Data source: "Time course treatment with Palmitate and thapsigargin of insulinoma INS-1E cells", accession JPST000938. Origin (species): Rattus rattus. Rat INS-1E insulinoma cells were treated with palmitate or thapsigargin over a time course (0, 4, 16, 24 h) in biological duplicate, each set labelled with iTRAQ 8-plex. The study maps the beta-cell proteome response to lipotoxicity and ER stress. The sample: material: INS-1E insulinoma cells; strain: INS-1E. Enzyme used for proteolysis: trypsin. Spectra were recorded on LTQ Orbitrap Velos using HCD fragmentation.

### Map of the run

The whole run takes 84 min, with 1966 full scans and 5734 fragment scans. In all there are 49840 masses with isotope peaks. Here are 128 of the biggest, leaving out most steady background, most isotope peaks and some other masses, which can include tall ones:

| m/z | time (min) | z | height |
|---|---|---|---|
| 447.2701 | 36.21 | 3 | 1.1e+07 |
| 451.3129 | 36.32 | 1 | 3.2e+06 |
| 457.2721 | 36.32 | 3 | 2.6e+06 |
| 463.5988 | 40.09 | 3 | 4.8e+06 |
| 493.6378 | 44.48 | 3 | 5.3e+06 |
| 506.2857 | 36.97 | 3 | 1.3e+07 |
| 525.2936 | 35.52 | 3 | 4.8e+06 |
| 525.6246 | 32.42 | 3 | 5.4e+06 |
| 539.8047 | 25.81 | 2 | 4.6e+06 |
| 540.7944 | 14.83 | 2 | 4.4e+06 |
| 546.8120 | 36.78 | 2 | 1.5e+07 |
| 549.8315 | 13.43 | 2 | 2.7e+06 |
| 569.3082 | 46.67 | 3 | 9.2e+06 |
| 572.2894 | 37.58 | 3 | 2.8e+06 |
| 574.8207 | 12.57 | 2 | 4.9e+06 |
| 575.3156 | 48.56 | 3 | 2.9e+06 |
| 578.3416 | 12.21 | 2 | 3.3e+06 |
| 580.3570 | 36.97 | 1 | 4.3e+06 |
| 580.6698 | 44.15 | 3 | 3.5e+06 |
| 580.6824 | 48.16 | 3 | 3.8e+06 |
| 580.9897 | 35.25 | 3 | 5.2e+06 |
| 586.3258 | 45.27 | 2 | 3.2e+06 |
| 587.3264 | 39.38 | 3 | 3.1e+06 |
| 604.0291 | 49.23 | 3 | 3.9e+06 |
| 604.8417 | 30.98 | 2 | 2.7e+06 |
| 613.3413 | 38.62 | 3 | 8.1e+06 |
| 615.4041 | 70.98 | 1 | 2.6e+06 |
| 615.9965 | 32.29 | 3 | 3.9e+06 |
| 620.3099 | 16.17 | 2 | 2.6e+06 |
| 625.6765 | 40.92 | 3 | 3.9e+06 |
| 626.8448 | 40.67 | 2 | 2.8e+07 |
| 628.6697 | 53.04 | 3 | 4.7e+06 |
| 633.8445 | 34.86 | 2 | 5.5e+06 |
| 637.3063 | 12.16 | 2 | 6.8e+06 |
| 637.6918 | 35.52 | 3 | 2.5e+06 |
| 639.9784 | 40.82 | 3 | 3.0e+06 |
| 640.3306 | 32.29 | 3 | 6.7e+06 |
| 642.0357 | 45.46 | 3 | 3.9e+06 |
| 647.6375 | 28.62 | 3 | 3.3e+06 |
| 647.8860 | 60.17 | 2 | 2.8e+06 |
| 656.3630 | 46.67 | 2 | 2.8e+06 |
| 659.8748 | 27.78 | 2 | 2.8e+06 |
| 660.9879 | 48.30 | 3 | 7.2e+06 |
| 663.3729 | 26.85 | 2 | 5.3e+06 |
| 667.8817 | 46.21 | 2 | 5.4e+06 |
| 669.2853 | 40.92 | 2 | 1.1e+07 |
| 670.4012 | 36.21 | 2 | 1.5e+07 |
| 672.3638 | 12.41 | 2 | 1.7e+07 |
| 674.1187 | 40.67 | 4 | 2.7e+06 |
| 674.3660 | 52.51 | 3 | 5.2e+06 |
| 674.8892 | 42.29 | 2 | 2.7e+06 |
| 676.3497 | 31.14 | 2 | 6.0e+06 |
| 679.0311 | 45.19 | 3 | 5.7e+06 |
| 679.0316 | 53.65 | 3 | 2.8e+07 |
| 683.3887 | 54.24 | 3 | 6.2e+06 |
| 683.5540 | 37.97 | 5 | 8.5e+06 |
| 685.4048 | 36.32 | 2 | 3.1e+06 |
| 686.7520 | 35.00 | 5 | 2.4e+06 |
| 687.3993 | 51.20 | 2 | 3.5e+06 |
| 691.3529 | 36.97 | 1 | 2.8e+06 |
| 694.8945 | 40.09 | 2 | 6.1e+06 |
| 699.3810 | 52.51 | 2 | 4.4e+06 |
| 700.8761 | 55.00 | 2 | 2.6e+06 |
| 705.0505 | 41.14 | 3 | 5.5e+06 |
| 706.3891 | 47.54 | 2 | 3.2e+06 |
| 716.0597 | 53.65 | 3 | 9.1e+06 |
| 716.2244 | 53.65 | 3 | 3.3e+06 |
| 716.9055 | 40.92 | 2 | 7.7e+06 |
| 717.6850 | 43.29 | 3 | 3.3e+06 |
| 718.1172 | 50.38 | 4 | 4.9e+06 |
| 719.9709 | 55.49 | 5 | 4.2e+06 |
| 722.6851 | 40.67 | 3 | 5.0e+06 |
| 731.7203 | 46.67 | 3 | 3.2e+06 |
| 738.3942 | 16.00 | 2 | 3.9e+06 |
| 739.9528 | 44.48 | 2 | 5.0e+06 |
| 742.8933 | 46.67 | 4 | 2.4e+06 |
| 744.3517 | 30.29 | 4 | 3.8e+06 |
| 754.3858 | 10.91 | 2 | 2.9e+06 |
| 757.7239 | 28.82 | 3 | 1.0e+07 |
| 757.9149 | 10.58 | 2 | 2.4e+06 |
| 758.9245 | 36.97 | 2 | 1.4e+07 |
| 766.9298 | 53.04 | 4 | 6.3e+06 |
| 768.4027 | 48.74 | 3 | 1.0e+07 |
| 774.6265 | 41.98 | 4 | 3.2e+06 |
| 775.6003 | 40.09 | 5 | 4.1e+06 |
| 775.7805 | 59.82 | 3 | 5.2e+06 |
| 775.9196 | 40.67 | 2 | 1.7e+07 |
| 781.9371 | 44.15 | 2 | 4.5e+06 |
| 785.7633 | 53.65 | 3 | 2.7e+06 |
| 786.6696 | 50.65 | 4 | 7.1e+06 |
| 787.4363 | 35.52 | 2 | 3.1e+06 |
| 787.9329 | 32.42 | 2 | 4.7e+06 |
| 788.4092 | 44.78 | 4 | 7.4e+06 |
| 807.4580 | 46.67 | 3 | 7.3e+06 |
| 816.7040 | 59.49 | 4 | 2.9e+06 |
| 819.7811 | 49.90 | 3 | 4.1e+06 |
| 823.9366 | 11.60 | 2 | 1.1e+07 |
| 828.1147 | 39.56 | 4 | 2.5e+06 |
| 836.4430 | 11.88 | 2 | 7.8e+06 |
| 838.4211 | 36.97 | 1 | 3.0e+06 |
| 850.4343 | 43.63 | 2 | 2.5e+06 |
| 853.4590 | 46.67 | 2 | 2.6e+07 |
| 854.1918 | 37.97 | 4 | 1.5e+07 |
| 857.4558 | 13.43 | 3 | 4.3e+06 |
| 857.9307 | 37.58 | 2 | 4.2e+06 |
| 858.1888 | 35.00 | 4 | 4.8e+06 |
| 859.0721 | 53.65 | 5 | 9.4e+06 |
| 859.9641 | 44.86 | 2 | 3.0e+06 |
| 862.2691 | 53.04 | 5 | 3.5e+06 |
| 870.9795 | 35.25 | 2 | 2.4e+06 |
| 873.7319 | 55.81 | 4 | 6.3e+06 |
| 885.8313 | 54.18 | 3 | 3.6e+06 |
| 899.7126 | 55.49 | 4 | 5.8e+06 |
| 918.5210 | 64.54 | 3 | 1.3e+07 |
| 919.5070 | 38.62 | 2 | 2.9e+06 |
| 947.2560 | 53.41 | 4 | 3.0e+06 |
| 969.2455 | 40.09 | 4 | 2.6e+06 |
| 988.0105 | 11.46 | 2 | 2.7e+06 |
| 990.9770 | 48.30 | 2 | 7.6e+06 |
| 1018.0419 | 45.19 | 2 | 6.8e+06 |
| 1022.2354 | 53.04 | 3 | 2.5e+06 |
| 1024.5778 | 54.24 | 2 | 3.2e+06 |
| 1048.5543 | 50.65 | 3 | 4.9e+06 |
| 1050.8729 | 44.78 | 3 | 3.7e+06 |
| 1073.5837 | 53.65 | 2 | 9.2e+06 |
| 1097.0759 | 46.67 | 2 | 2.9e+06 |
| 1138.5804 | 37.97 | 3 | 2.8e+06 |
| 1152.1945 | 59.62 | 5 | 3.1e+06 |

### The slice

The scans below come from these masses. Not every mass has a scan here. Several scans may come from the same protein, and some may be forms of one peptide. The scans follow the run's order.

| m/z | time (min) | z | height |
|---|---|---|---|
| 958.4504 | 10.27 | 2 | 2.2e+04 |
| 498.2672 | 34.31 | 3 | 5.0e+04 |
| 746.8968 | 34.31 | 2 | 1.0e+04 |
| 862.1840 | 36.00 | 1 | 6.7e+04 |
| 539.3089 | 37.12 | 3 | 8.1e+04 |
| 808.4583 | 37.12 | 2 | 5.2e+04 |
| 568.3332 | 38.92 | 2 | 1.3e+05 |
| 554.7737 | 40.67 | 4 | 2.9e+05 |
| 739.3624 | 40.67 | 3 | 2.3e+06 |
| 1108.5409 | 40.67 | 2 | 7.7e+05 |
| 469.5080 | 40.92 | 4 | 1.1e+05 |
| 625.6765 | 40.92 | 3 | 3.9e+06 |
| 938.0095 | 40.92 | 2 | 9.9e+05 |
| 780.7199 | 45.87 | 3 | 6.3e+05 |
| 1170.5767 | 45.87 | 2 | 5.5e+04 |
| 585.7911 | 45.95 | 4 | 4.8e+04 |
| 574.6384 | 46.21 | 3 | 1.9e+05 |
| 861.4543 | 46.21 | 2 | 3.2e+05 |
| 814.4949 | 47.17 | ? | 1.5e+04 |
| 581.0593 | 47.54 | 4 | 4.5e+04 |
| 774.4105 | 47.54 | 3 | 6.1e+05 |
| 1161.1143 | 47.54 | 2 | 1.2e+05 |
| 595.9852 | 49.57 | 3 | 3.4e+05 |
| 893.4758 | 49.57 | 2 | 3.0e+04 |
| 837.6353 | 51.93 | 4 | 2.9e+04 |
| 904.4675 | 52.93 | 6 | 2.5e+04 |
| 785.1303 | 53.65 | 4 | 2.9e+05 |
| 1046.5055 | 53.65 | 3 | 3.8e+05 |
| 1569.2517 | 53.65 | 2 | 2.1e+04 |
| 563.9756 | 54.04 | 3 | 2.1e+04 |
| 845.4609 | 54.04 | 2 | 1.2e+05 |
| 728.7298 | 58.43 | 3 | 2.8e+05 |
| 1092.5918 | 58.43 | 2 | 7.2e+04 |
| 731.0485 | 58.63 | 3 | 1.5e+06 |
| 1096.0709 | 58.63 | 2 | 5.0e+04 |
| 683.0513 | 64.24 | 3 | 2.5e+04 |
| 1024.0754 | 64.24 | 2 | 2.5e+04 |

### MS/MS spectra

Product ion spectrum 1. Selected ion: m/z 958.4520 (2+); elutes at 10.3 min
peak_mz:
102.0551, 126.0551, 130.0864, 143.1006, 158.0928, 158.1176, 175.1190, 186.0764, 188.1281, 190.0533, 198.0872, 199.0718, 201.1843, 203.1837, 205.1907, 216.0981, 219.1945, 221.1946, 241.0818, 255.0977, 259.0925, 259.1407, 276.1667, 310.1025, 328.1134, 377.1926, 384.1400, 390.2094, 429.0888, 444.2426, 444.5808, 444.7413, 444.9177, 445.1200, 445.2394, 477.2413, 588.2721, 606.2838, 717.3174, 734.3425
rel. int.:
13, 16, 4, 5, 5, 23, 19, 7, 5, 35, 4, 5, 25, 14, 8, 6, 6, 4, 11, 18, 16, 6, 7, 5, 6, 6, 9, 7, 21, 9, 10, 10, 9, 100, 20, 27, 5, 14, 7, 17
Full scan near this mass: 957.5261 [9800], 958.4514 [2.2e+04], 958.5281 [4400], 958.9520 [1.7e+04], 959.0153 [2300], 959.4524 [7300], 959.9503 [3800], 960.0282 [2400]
Peaks accounted for: b(1) 190.05, y(4) 477.24, y(1) 175.12, b(2)-CH4SO 255.10, y(6) 734.34, y(5) 606.28, imm. E 102.06, b(3)-CH4SO 384.14, y(3) 390.21, y(2) 276.17, y(6)-NH3 717.32, y(2)-NH3 259.14, y(5)-H2O 588.27, y(1)-NH3 158.09
Leading candidate: [+42.0106]-M[+15.9949]EESQSK[+304.2054]QESNTR (confidence 99%)
From: NACHT, LRR and PYD domains-containing protein 1a allele 1 (Nlrp1a, D9I2F9, Rattus norvegicus)

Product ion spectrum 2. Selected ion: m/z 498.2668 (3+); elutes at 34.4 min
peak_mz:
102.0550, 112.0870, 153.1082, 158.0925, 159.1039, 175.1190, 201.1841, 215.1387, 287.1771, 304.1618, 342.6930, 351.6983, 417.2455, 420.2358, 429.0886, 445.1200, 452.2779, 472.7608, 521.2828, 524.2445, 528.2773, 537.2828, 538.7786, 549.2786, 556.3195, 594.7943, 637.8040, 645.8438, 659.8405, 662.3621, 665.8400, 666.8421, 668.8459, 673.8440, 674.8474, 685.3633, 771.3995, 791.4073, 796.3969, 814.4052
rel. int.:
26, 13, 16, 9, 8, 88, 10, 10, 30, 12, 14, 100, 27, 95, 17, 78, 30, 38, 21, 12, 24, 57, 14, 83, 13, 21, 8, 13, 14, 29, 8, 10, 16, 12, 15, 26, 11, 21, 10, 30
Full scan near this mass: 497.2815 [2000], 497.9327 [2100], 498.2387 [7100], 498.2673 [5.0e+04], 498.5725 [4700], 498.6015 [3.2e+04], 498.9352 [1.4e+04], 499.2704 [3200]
Peaks accounted for: y(5)^2 351.70, b(1) 420.24, y(1) 175.12, b(2) 549.28, y(8)^2 537.28, y(7)^2 472.76, y(6)-NH3 814.41, y(4)^2 287.18, b(3) 662.36, y(3) 417.25, imm. E 102.06, y(5)-NH3 685.36, y(8)-H2O^2 528.28, b(4) 791.41, a(2) 521.28, b(8)^2 659.84, y(5)-H2O^2 342.69, b(6)^2 538.78, y(4)-NH3 556.32, imm. R-NH3 112.09, y(2) 304.16, y(1)-NH3 158.09
Leading candidate: [+304.2054]-DELEERLER (confidence 99%)
From: Integrator complex subunit 3 (Ints3, D3ZUT9, Rattus norvegicus)

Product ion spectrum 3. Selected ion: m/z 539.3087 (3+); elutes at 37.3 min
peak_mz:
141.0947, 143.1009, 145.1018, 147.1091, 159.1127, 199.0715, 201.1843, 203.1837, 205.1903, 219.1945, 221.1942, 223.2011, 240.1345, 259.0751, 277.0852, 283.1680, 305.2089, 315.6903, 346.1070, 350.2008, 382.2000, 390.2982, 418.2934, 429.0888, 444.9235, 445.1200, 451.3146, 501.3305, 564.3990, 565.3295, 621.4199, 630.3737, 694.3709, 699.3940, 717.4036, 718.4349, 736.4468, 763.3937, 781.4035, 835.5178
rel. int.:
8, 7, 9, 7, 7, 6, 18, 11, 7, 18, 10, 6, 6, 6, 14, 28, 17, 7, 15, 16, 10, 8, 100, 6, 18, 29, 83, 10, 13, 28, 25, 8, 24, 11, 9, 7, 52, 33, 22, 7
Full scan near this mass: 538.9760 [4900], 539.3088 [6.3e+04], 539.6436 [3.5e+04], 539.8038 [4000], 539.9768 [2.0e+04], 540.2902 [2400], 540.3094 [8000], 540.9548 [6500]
Peaks accounted for: b(1) 418.29, y(1) 451.31, y(4) 736.45, b(4)-H2O 763.39, b(2) 565.33, y(3) 621.42, b(3) 694.37, b(4) 781.40, whole tag 305.21, int(M[+15.9949]E) 277.09, y(2) 564.40, b(2)-CH4SO 501.33, b(4)-CH4SO 717.40, b(3)-CH4SO 630.37, a(1) 390.30, y(4)-H2O 718.43, y(5) 835.52, int(M[+15.9949]E-H2O) 259.08
Leading candidate: [+304.2054]-IM[+15.9949]ESVN[+0.9840]GLK[+304.2054] (confidence 99%)
From: SKI2 subunit of superkiller complex (Skic2, A0ABK0KVJ4, Rattus norvegicus)

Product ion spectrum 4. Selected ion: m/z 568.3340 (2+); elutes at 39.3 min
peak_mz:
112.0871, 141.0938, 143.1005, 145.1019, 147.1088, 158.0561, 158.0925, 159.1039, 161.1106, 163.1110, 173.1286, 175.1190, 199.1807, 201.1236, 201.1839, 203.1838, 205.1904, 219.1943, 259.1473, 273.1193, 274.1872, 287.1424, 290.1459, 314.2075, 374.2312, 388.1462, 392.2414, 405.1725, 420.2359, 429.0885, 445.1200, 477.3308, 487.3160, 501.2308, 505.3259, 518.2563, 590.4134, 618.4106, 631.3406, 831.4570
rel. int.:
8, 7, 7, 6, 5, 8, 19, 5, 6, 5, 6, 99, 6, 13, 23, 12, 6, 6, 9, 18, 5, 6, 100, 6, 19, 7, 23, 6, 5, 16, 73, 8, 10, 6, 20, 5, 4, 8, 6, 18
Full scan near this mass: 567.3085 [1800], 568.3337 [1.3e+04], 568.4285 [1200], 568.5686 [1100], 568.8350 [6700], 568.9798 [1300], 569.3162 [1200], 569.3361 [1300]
Peaks accounted for: y(2) 290.15, y(1) 175.12, b(1) 392.24, b(2) 505.33, y(1)-NH3 158.09, y(2)-NH3 273.12, b(2)-H2O 487.32, b(3) 618.41, a(2) 477.33, imm. R-NH3 112.09, y(3)-NH3 388.15, y(5) 631.34, y(3) 405.17, y(4)-NH3 501.23, y(4) 518.26, a(3) 590.41
Leading candidate: [+304.2054]-SLILDDR (confidence 50%) / [+304.2054]-SIILDDR (confidence 50%)
The sequence fits with Ile and with Leu.
From: E3 ubiquitin-protein ligase TRIM9 (Trim9, Q91ZY8, Rattus norvegicus)

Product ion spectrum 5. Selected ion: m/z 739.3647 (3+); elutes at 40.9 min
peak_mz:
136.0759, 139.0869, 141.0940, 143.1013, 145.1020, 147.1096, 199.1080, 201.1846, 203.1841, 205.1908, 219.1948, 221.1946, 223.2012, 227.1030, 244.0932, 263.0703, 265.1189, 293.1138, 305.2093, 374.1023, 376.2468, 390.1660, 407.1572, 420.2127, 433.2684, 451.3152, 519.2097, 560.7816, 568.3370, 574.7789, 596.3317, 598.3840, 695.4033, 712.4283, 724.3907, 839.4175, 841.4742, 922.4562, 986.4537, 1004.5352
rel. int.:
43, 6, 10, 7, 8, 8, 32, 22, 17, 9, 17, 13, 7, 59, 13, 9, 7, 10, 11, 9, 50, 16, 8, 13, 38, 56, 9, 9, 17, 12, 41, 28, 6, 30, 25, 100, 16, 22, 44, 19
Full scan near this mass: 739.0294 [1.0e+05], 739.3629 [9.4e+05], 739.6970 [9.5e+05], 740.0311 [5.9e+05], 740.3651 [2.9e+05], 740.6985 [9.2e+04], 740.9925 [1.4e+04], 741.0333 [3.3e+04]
Peaks accounted for: b(5) 839.42, int(PE) 227.10, y(1) 451.32, b(1) 376.25, b(6) 986.45, imm. Y 136.08, b(3) 596.33, b(2) 433.27, int(PE-CO) 199.11, y(3) 712.43, y(2) 598.38, b(4) 724.39, b(6)-CH4SO 922.46, y(5) 1004.54, a(3) 568.34, int(PEY) 390.17, y(4) 841.47, int(QD) 244.09, whole tag 305.21, int(EY) 293.11, int(DM[+15.9949]) 263.07, int(PEYE) 519.21, int(YQD) 407.16, int(EY-CO) 265.12, y(3)-NH3 695.40
Leading candidate: [+304.2054]-AGYQDM[+15.9949]PEYENFK[+304.2054] (confidence 99%)
From: Protein transport protein SEC23 (Sec23b, A0A8I5ZKS5, Rattus norvegicus)

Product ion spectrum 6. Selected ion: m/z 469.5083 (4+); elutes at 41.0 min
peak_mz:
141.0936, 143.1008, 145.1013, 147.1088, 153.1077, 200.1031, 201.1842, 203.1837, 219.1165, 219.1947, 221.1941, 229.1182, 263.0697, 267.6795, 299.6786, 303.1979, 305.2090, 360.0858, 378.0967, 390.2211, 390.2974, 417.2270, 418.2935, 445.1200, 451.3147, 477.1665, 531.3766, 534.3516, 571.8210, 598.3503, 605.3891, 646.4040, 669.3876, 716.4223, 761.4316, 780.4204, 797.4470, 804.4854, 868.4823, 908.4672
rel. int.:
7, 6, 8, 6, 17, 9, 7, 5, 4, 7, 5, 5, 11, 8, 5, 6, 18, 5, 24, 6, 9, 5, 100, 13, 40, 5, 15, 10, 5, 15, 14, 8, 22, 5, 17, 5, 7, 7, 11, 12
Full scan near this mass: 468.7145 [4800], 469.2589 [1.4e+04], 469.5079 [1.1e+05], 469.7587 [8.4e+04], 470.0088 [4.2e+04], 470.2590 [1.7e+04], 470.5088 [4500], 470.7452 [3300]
Peaks accounted for: b(1) 418.29, y(1) 451.31, int(DDM[+15.9949]) 378.10, y(3) 669.39, whole tag 305.21, b(4) 761.43, b(2) 531.38, y(2) 598.35, y(3)-CH4SO 605.39, b(5) 908.47, y(5) 868.48, int(DM[+15.9949]) 263.07, y(2)-CH4SO 534.35, a(1) 390.30, int(AQ) 200.10, b(3) 646.40, y(2)-CH4SO^2 267.68, y(4) 797.45, y(5)-CH4SO 804.49, int(ID) 229.12, int(DDM[+15.9949]V) 477.17, y(2)^2 299.68, y(4)-NH3 780.42
Leading candidate: [+304.2054]-LIDDM[+15.9949]VAQAM[+15.9949]K[+304.2054] (confidence 99%)
From: Isocitrate dehydrogenase [NADP] cytoplasmic (Idh1, P41562, Rattus norvegicus)

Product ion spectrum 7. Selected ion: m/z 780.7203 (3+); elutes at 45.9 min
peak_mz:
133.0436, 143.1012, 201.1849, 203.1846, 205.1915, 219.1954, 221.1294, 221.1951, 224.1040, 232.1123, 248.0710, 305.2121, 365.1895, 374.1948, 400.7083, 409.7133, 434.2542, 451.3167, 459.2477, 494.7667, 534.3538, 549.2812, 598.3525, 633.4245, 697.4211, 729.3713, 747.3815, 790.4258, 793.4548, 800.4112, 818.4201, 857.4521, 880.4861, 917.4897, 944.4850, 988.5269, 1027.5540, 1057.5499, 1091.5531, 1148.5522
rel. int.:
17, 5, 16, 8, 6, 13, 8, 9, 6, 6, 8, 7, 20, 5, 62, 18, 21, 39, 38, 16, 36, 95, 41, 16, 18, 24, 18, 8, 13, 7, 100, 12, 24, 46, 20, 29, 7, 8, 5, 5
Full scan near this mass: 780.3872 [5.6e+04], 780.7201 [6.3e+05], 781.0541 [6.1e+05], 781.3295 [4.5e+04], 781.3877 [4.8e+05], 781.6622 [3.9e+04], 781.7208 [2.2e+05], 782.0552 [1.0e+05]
Peaks accounted for: b(5) 818.42, b(2) 549.28, b(6) 917.49, y(2) 598.35, y(1) 451.32, y(2)-CH4SO 534.35, b(7) 988.53, b(4)-H2O 729.37, y(5)-CH4SO 880.49, b(1) 434.25, y(5) 944.49, b(4) 747.38, y(3) 697.42, imm. C(cam) 133.04, y(3)-CH4SO 633.42, y(4)-CH4SO 793.45, y(4) 857.45, a(5) 790.43, int(SC[+57.0215]) 248.07, whole tag 305.21, b(5)-H2O 800.41, y(6)-CH4SO 1027.55, y(6) 1091.55, b(8) 1148.55
Leading candidate: [+304.2054]-EDPTAVAC[+57.0215]TFSC[+57.0215]VM[+15.9949]K[+304.2054] (confidence 99%)
From: Coatomer subunit gamma-1 (Copg1, Q4AEF8, Rattus norvegicus)

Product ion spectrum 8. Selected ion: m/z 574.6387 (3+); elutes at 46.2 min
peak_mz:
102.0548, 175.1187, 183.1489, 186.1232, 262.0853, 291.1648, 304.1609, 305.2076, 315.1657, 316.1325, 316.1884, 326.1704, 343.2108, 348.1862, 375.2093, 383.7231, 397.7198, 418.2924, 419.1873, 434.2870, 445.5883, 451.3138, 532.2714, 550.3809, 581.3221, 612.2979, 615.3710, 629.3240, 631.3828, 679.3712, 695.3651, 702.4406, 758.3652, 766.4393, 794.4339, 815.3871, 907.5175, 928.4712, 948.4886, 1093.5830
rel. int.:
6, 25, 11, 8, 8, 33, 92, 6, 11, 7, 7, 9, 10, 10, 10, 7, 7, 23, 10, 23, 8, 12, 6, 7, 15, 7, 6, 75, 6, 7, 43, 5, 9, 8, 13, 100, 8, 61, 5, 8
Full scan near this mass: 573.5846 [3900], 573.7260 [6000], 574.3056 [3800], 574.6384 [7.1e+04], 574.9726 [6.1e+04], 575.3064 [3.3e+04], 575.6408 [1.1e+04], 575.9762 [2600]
Peaks accounted for: y(7) 815.39, y(2) 304.16, y(5) 629.32, y(8) 928.47, b(3) 695.37, y(1) 175.12, b(1) 418.29, b(2) 581.32, b(4) 794.43, y(5)^2 315.17, y(3) 419.19, int(PID) 326.17, y(6) 758.37, a(4) 766.44, b(5) 907.52, b(7) 1093.58, y(5)-NH3 612.30, whole tag 305.21, imm. E 102.05, y(4) 532.27
Leading candidate: [+304.2054]-IM[+31.9898]NVIGEPIDER (confidence 90%)
From: ATP synthase F(1) complex catalytic subunit beta, mitochondrial (Atp5f1b, P10719, Rattus norvegicus)

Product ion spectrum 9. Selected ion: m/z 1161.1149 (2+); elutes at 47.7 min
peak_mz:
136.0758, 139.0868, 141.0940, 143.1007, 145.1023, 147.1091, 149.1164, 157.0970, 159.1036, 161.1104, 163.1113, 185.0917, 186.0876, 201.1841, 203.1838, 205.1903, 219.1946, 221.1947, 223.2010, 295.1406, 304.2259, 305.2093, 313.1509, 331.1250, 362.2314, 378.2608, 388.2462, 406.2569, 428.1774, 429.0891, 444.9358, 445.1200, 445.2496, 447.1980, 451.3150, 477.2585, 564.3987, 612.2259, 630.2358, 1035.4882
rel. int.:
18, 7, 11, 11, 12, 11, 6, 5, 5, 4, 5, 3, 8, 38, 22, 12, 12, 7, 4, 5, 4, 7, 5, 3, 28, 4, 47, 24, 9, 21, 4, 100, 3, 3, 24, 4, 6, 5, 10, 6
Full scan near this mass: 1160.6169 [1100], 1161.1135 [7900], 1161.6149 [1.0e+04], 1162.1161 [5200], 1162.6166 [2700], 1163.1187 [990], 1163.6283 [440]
Peaks accounted for: b(1) 406.26, y(1) 451.32, imm. Y 136.08, whole tag 305.21, y(2) 564.40, b(7) 1035.49, a(1) 378.26
Leading candidate: [+304.2054]-TPSQDSDYINANFIK[+304.2054] (confidence 90%)
From: Tyrosine-protein phosphatase non-receptor type 12 (Ptpn12, A6K5C4, Rattus norvegicus)

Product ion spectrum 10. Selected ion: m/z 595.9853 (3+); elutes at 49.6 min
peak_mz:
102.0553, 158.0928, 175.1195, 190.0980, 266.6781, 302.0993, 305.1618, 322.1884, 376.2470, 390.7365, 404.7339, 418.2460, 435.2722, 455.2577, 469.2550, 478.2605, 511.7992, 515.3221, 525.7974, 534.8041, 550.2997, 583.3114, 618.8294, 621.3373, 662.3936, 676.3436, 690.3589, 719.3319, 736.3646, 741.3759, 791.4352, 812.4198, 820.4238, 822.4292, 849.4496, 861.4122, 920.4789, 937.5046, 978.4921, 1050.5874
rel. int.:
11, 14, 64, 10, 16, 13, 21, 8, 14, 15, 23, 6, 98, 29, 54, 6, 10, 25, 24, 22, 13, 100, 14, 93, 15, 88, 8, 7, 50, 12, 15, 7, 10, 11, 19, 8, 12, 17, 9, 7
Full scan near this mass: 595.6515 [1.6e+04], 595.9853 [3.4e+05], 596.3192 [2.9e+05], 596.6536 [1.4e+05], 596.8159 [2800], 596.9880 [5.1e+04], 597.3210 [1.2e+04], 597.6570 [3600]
Peaks accounted for: b(7)^2 583.31, y(3) 435.27, y(5) 621.34, b(9)^2 676.34, y(1) 175.12, b(5)^2 469.26, y(6) 736.36, b(2)-NH3 515.32, b(6)^2 525.80, b(4)^2 404.73, y(2)-NH3 305.16, y(7) 849.45, b(5) 937.50, b(2)^2 266.68, b(3)-NH3 662.39, b(4)-NH3 791.44, b(8)^2 618.83, y(1)-NH3 158.09, b(1) 376.25, y(4) 550.30, int(N[+0.9840]AD) 302.10, b(5)-NH3 920.48, imm. E 102.06, y(8) 978.49, y(2) 322.19, y(6)-NH3 719.33, b(6) 1050.59, y(3)-NH3 418.25
Leading candidate: [+304.2054]-ARFEELN[+0.9840]ADLFR (confidence 99%)
From: Heat shock cognate 71 kDa protein (Hspa8, P63018, Rattus norvegicus) (or a close relative)

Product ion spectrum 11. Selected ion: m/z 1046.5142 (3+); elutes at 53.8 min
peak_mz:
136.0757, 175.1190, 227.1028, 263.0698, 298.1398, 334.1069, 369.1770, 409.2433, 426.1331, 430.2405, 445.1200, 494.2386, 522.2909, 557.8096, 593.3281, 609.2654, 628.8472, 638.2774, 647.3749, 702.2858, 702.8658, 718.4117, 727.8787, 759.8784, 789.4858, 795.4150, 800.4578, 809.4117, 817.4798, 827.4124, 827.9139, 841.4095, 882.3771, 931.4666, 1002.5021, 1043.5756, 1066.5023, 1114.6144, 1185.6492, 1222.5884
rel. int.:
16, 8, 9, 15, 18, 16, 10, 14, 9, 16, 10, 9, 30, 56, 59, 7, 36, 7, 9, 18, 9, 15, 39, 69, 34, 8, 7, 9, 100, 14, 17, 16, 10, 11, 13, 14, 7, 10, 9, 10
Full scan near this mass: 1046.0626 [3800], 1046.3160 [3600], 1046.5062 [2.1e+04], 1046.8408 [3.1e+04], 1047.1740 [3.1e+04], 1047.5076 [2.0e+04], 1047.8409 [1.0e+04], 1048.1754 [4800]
Peaks accounted for: b(5) 817.48, b(12)^2 759.88, b(9)^2 593.33, b(8)^2 557.81, b(10)^2 628.85, a(5) 789.49, b(7)^2 522.29, int(PEA) 298.14, imm. Y 136.08, b(13)^2 841.41, y(4)-CH4SO 430.24, int(AM[+15.9949]D) 334.11, b(4) 718.41, int(M[+15.9949]D) 263.07, b(7) 1043.58, b(5)^2 409.24, y(9)-CH4SO 1002.50, y(8)-CH4SO 931.47, y(7) 882.38, y(11)-CH4SO 1222.59, b(8) 1114.61, int(PEAA) 369.18, y(4) 494.24, int(M[+15.9949]DY) 426.13, b(3) 647.37, b(9) 1185.65, int(PE) 227.10, y(1) 175.12, y(9) 1066.50, y(5) 609.27, b(5)-NH3 800.46
Leading candidate: [+304.2054]-RGEAVPEAAAM[+15.9949]DYVAGYALC[+57.0215]LDM[+15.9949]TAR (confidence 90%)
From: Oxaloacetate tautomerase FAHD1, mitochondrial (Fahd1, Q6AYQ8, Rattus norvegicus)

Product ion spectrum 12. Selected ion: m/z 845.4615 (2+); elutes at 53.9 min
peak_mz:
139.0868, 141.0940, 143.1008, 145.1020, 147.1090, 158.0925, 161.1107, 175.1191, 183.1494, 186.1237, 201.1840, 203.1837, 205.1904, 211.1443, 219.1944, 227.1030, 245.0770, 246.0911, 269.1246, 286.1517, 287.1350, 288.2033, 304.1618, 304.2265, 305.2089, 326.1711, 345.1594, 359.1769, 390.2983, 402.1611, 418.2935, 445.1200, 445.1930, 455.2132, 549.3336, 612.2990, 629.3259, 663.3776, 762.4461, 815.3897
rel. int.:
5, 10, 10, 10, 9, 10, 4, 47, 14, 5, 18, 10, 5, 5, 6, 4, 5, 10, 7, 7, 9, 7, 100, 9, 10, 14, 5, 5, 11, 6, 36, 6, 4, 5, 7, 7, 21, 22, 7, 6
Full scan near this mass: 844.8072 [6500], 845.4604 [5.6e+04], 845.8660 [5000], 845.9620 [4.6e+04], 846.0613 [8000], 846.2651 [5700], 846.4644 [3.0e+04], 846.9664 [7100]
Compared with scan 8, this peptide measures about 31.99 Da lighter. Shared peaks include that scan's b(1), y(1), y(2), y(5) and y(7). Shifted by that mass: that scan's b(2) to 549.33, b(3) to 663.38, b(4) to 762.45.
Peaks accounted for: y(2) 304.16, y(1) 175.12, b(1) 418.29, b(3) 663.38, y(5) 629.33, int(PID) 326.17, int(PI-CO) 183.15, a(1) 390.30, y(1)-NH3 158.09, whole tag 305.21, int(MN) 246.09, y(2)-NH3 287.14, y(5)-NH3 612.30, b(2) 549.33, b(4) 762.45, y(2)-H2O 286.15, y(3)-NH3 402.16, y(7) 815.39, int(MNV) 345.16, int(DE) 245.08, int(EPID) 455.21, int(PI) 211.14, int(EP) 227.10
Leading candidate: [+304.2054]-IMNVIGEPIDER (confidence 99%)
From: ATP synthase F(1) complex catalytic subunit beta, mitochondrial (Atp5f1b, P10719, Rattus norvegicus)

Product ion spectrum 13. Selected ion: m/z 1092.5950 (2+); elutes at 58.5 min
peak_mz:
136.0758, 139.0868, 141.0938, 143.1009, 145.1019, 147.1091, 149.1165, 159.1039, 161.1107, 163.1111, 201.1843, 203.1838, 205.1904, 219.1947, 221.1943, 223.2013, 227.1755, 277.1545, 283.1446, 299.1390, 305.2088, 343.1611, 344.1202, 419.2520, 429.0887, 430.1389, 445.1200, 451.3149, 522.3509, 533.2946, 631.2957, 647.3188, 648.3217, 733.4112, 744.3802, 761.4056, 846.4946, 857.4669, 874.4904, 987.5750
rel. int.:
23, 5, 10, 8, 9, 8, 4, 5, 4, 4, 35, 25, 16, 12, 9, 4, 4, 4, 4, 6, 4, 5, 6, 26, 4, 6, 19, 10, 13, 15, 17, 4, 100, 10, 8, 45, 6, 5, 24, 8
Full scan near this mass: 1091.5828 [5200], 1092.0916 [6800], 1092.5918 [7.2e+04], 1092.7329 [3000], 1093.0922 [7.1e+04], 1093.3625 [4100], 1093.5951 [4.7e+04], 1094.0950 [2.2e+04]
Peaks accounted for: b(3) 648.32, b(4) 761.41, b(1) 419.25, b(5) 874.49, imm. Y 136.08, b(3)-NH3 631.30, b(2) 533.29, y(2) 522.35, y(1) 451.31, a(4) 733.41, b(6) 987.58, b(4)-NH3 744.38, a(5) 846.49, int(NDL) 343.16, b(5)-NH3 857.47, whole tag 305.21, int(LY) 277.15, int(LI) 227.18
Leading candidate: [+304.2054]-NNDLILYYFSDAK[+304.2054] (confidence 99%)
From: Long-chain-fatty-acid--CoA ligase 5 (Acsl5, O88813, Rattus norvegicus)

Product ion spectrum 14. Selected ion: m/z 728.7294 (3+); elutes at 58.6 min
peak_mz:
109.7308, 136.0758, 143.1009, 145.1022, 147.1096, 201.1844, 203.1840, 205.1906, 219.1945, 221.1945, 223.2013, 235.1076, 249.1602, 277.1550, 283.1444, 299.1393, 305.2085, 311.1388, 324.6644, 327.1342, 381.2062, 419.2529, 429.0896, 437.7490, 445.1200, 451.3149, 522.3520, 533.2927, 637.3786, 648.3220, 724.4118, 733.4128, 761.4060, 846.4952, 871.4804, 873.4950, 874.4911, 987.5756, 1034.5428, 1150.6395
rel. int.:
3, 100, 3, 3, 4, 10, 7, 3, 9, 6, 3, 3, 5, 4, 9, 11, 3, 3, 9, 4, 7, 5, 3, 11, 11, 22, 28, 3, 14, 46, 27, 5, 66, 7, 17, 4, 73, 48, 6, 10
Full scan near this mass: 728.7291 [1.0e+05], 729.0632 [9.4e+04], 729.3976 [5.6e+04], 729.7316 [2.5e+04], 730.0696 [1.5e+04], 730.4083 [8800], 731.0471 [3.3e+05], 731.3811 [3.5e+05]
Same neutral mass as scan 13, in a different charge state and at about the same time. Recurring here: that scan's b(1), b(2), b(3), b(4), b(5), b(6), y(1) and y(2).
Peaks accounted for: imm. Y 136.08, b(5) 874.49, b(4) 761.41, b(6) 987.58, b(3) 648.32, y(2) 522.35, y(4) 724.41, y(1) 451.31, y(5) 871.48, y(3) 637.38, int(YY-CO) 299.14, b(7) 1150.64, int(YF-CO) 283.14, a(5) 846.50, y(6) 1034.54, int(LY-CO) 249.16, a(4) 733.41, b(1) 419.25, int(YY) 327.13, int(LY) 277.16, int(YF) 311.14, whole tag 305.21, b(2) 533.29, int(FS) 235.11
Leading candidate: [+304.2054]-NNDLILYYFSDAK[+304.2054] (confidence 99%)
From: Long-chain-fatty-acid--CoA ligase 5 (Acsl5, O88813, Rattus norvegicus)

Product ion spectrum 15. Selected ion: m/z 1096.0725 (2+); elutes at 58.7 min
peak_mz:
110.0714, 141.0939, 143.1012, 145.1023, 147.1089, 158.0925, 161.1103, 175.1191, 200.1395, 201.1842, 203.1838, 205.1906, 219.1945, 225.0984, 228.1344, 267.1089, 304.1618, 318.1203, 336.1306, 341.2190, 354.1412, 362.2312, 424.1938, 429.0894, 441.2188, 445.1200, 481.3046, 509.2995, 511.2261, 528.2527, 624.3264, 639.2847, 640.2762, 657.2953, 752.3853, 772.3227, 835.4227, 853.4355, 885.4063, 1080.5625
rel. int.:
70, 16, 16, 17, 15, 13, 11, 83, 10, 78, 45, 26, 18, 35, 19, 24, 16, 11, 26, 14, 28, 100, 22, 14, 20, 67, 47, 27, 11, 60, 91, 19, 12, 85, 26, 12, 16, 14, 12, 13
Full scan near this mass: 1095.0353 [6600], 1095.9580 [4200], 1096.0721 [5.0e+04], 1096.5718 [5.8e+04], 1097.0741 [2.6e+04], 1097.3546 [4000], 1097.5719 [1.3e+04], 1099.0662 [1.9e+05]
Peaks accounted for: b(1) 362.23, b(3) 624.33, y(5) 657.30, y(1) 175.12, imm. H 110.07, y(4) 528.25, a(2) 481.30, int(SH) 225.10, int(ESH) 354.14, b(2) 509.30, int(ESH-H2O) 336.13, b(4) 752.39, int(HE) 267.11, y(3)-NH3 424.19, y(3) 441.22, y(5)-H2O 639.28, int(IN) 228.13, y(2) 304.16, b(5)-H2O 835.42, int(INL) 341.22, b(5) 853.44, y(1)-NH3 158.09, b(7) 1080.56, y(6) 772.32, y(7) 885.41, y(4)-NH3 511.23, int(IN-CO) 200.14
Leading candidate: [+304.2054]-GFDQTINLILDESHER (confidence 99%)
From: U6 snRNA-associated Sm-like protein LSm8 (Lsm8, A6IE42, Rattus norvegicus)

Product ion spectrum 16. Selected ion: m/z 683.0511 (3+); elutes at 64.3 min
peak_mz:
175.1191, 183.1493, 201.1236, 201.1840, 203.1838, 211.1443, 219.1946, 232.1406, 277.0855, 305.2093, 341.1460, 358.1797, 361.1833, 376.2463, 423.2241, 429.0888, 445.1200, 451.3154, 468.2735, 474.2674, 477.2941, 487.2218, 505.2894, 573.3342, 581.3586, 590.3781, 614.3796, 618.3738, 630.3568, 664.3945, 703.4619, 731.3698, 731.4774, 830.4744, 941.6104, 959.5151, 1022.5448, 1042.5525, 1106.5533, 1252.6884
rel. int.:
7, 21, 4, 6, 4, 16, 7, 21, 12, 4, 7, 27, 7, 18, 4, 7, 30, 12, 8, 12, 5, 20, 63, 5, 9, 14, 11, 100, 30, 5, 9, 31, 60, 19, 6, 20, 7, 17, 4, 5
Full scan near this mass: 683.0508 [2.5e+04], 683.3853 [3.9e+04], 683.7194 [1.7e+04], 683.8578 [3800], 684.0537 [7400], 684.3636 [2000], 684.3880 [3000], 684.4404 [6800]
Peaks accounted for: b(3) 618.37, b(2) 505.29, y(6) 630.36, int(PLM[+15.9949]) 358.18, y(2) 232.14, int(IP-CO) 183.15, y(9) 959.52, int(PLM[+15.9949]E) 487.22, y(8) 830.47, b(1) 376.25, y(10)-CH4SO 1042.55, int(IP) 211.14, a(3) 590.38, int(M[+15.9949]E) 277.09, y(4) 474.27, y(1) 175.12, y(3) 361.18, a(2) 477.29, y(5) 573.33, y(12)-CH4SO 1252.69, y(10) 1106.55, int(VT) 201.12, whole tag 305.21
Leading candidate: [+304.2054]-AELIPLM[+15.9949]EVTGVLEGR (confidence 99%)
From: Helicase POLQ-like (Helq, A6K5Y2, Rattus norvegicus)

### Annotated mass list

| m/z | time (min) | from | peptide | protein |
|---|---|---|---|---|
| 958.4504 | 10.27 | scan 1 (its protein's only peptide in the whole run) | [+42.0106]-M[+15.9949]EESQSK[+304.2054]QESNTR | Nlrp1a (rests on one peptide) |
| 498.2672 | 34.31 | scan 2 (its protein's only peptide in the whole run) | [+304.2054]-DELEERLER | Ints3 (rests on one peptide) |
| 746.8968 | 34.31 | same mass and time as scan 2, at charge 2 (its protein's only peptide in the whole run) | [+304.2054]-DELEERLER | Ints3 (rests on one peptide) |
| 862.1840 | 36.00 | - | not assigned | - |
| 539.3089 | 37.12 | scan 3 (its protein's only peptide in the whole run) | [+304.2054]-IM[+15.9949]ESVN[+0.9840]GLK[+304.2054] | Skic2 (rests on one peptide) |
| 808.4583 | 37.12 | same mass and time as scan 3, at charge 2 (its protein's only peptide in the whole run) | [+304.2054]-IM[+15.9949]ESVN[+0.9840]GLK[+304.2054] | Skic2 (rests on one peptide) |
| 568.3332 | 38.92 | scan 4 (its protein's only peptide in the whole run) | [+304.2054]-SLILDDR (I or L uncertain) | Trim9 (rests on one peptide) |
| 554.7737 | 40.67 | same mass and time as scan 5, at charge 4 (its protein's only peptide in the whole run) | [+304.2054]-AGYQDM[+15.9949]PEYENFK[+304.2054] | Sec23b (rests on one peptide) |
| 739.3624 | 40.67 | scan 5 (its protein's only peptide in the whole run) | [+304.2054]-AGYQDM[+15.9949]PEYENFK[+304.2054] | Sec23b (rests on one peptide) |
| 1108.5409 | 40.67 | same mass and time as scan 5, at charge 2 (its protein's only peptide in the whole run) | [+304.2054]-AGYQDM[+15.9949]PEYENFK[+304.2054] | Sec23b (rests on one peptide) |
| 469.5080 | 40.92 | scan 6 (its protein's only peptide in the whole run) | [+304.2054]-LIDDM[+15.9949]VAQAM[+15.9949]K[+304.2054] | Idh1 (rests on one peptide) |
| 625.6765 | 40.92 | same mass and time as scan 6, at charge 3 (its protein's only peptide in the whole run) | [+304.2054]-LIDDM[+15.9949]VAQAM[+15.9949]K[+304.2054] | Idh1 (rests on one peptide) |
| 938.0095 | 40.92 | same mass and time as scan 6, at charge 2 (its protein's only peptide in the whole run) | [+304.2054]-LIDDM[+15.9949]VAQAM[+15.9949]K[+304.2054] | Idh1 (rests on one peptide) |
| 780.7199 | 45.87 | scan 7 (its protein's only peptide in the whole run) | [+304.2054]-EDPTAVAC[+57.0215]TFSC[+57.0215]VM[+15.9949]K[+304.2054] | Copg1 (rests on one peptide) |
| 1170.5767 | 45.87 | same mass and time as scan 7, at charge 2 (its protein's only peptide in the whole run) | [+304.2054]-EDPTAVAC[+57.0215]TFSC[+57.0215]VM[+15.9949]K[+304.2054] | Copg1 (rests on one peptide) |
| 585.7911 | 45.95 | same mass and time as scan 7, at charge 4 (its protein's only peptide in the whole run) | [+304.2054]-EDPTAVAC[+57.0215]TFSC[+57.0215]VM[+15.9949]K[+304.2054] | Copg1 (rests on one peptide) |
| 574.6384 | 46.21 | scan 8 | [+304.2054]-IM[+31.9898]NVIGEPIDER | Atp5f1b |
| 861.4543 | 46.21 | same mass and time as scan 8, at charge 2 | [+304.2054]-IM[+31.9898]NVIGEPIDER | Atp5f1b |
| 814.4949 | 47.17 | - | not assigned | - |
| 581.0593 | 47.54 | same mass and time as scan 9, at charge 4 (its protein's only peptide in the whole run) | [+304.2054]-TPSQDSDYINANFIK[+304.2054] | Ptpn12 (rests on one peptide) |
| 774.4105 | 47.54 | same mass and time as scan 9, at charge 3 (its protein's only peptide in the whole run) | [+304.2054]-TPSQDSDYINANFIK[+304.2054] | Ptpn12 (rests on one peptide) |
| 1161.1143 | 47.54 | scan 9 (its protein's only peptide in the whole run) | [+304.2054]-TPSQDSDYINANFIK[+304.2054] | Ptpn12 (rests on one peptide) |
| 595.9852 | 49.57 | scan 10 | [+304.2054]-ARFEELN[+0.9840]ADLFR | Hspa8 (or a close relative) |
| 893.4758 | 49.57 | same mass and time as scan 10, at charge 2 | [+304.2054]-ARFEELN[+0.9840]ADLFR | Hspa8 (or a close relative) |
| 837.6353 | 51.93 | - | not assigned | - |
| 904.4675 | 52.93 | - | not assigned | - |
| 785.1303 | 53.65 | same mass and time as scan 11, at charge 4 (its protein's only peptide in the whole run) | [+304.2054]-RGEAVPEAAAM[+15.9949]DYVAGYALC[+57.0215]LDM[+15.9949]TAR | Fahd1 (rests on one peptide) |
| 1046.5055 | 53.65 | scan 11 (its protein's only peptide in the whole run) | [+304.2054]-RGEAVPEAAAM[+15.9949]DYVAGYALC[+57.0215]LDM[+15.9949]TAR | Fahd1 (rests on one peptide) |
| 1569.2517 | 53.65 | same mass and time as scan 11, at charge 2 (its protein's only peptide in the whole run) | [+304.2054]-RGEAVPEAAAM[+15.9949]DYVAGYALC[+57.0215]LDM[+15.9949]TAR | Fahd1 (rests on one peptide) |
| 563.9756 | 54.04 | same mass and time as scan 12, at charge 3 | [+304.2054]-IMNVIGEPIDER | Atp5f1b |
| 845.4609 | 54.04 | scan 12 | [+304.2054]-IMNVIGEPIDER | Atp5f1b |
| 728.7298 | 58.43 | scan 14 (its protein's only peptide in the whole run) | [+304.2054]-NNDLILYYFSDAK[+304.2054] | Acsl5 (rests on one peptide) |
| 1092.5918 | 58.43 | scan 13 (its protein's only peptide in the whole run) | [+304.2054]-NNDLILYYFSDAK[+304.2054] | Acsl5 (rests on one peptide) |
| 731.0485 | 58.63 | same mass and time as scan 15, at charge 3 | [+304.2054]-GFDQTINLILDESHER | Lsm8 |
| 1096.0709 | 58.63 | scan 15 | [+304.2054]-GFDQTINLILDESHER | Lsm8 |
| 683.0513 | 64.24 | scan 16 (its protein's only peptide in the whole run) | [+304.2054]-AELIPLM[+15.9949]EVTGVLEGR | Helq (rests on one peptide) |
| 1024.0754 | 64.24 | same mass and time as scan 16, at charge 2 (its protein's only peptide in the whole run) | [+304.2054]-AELIPLM[+15.9949]EVTGVLEGR | Helq (rests on one peptide) |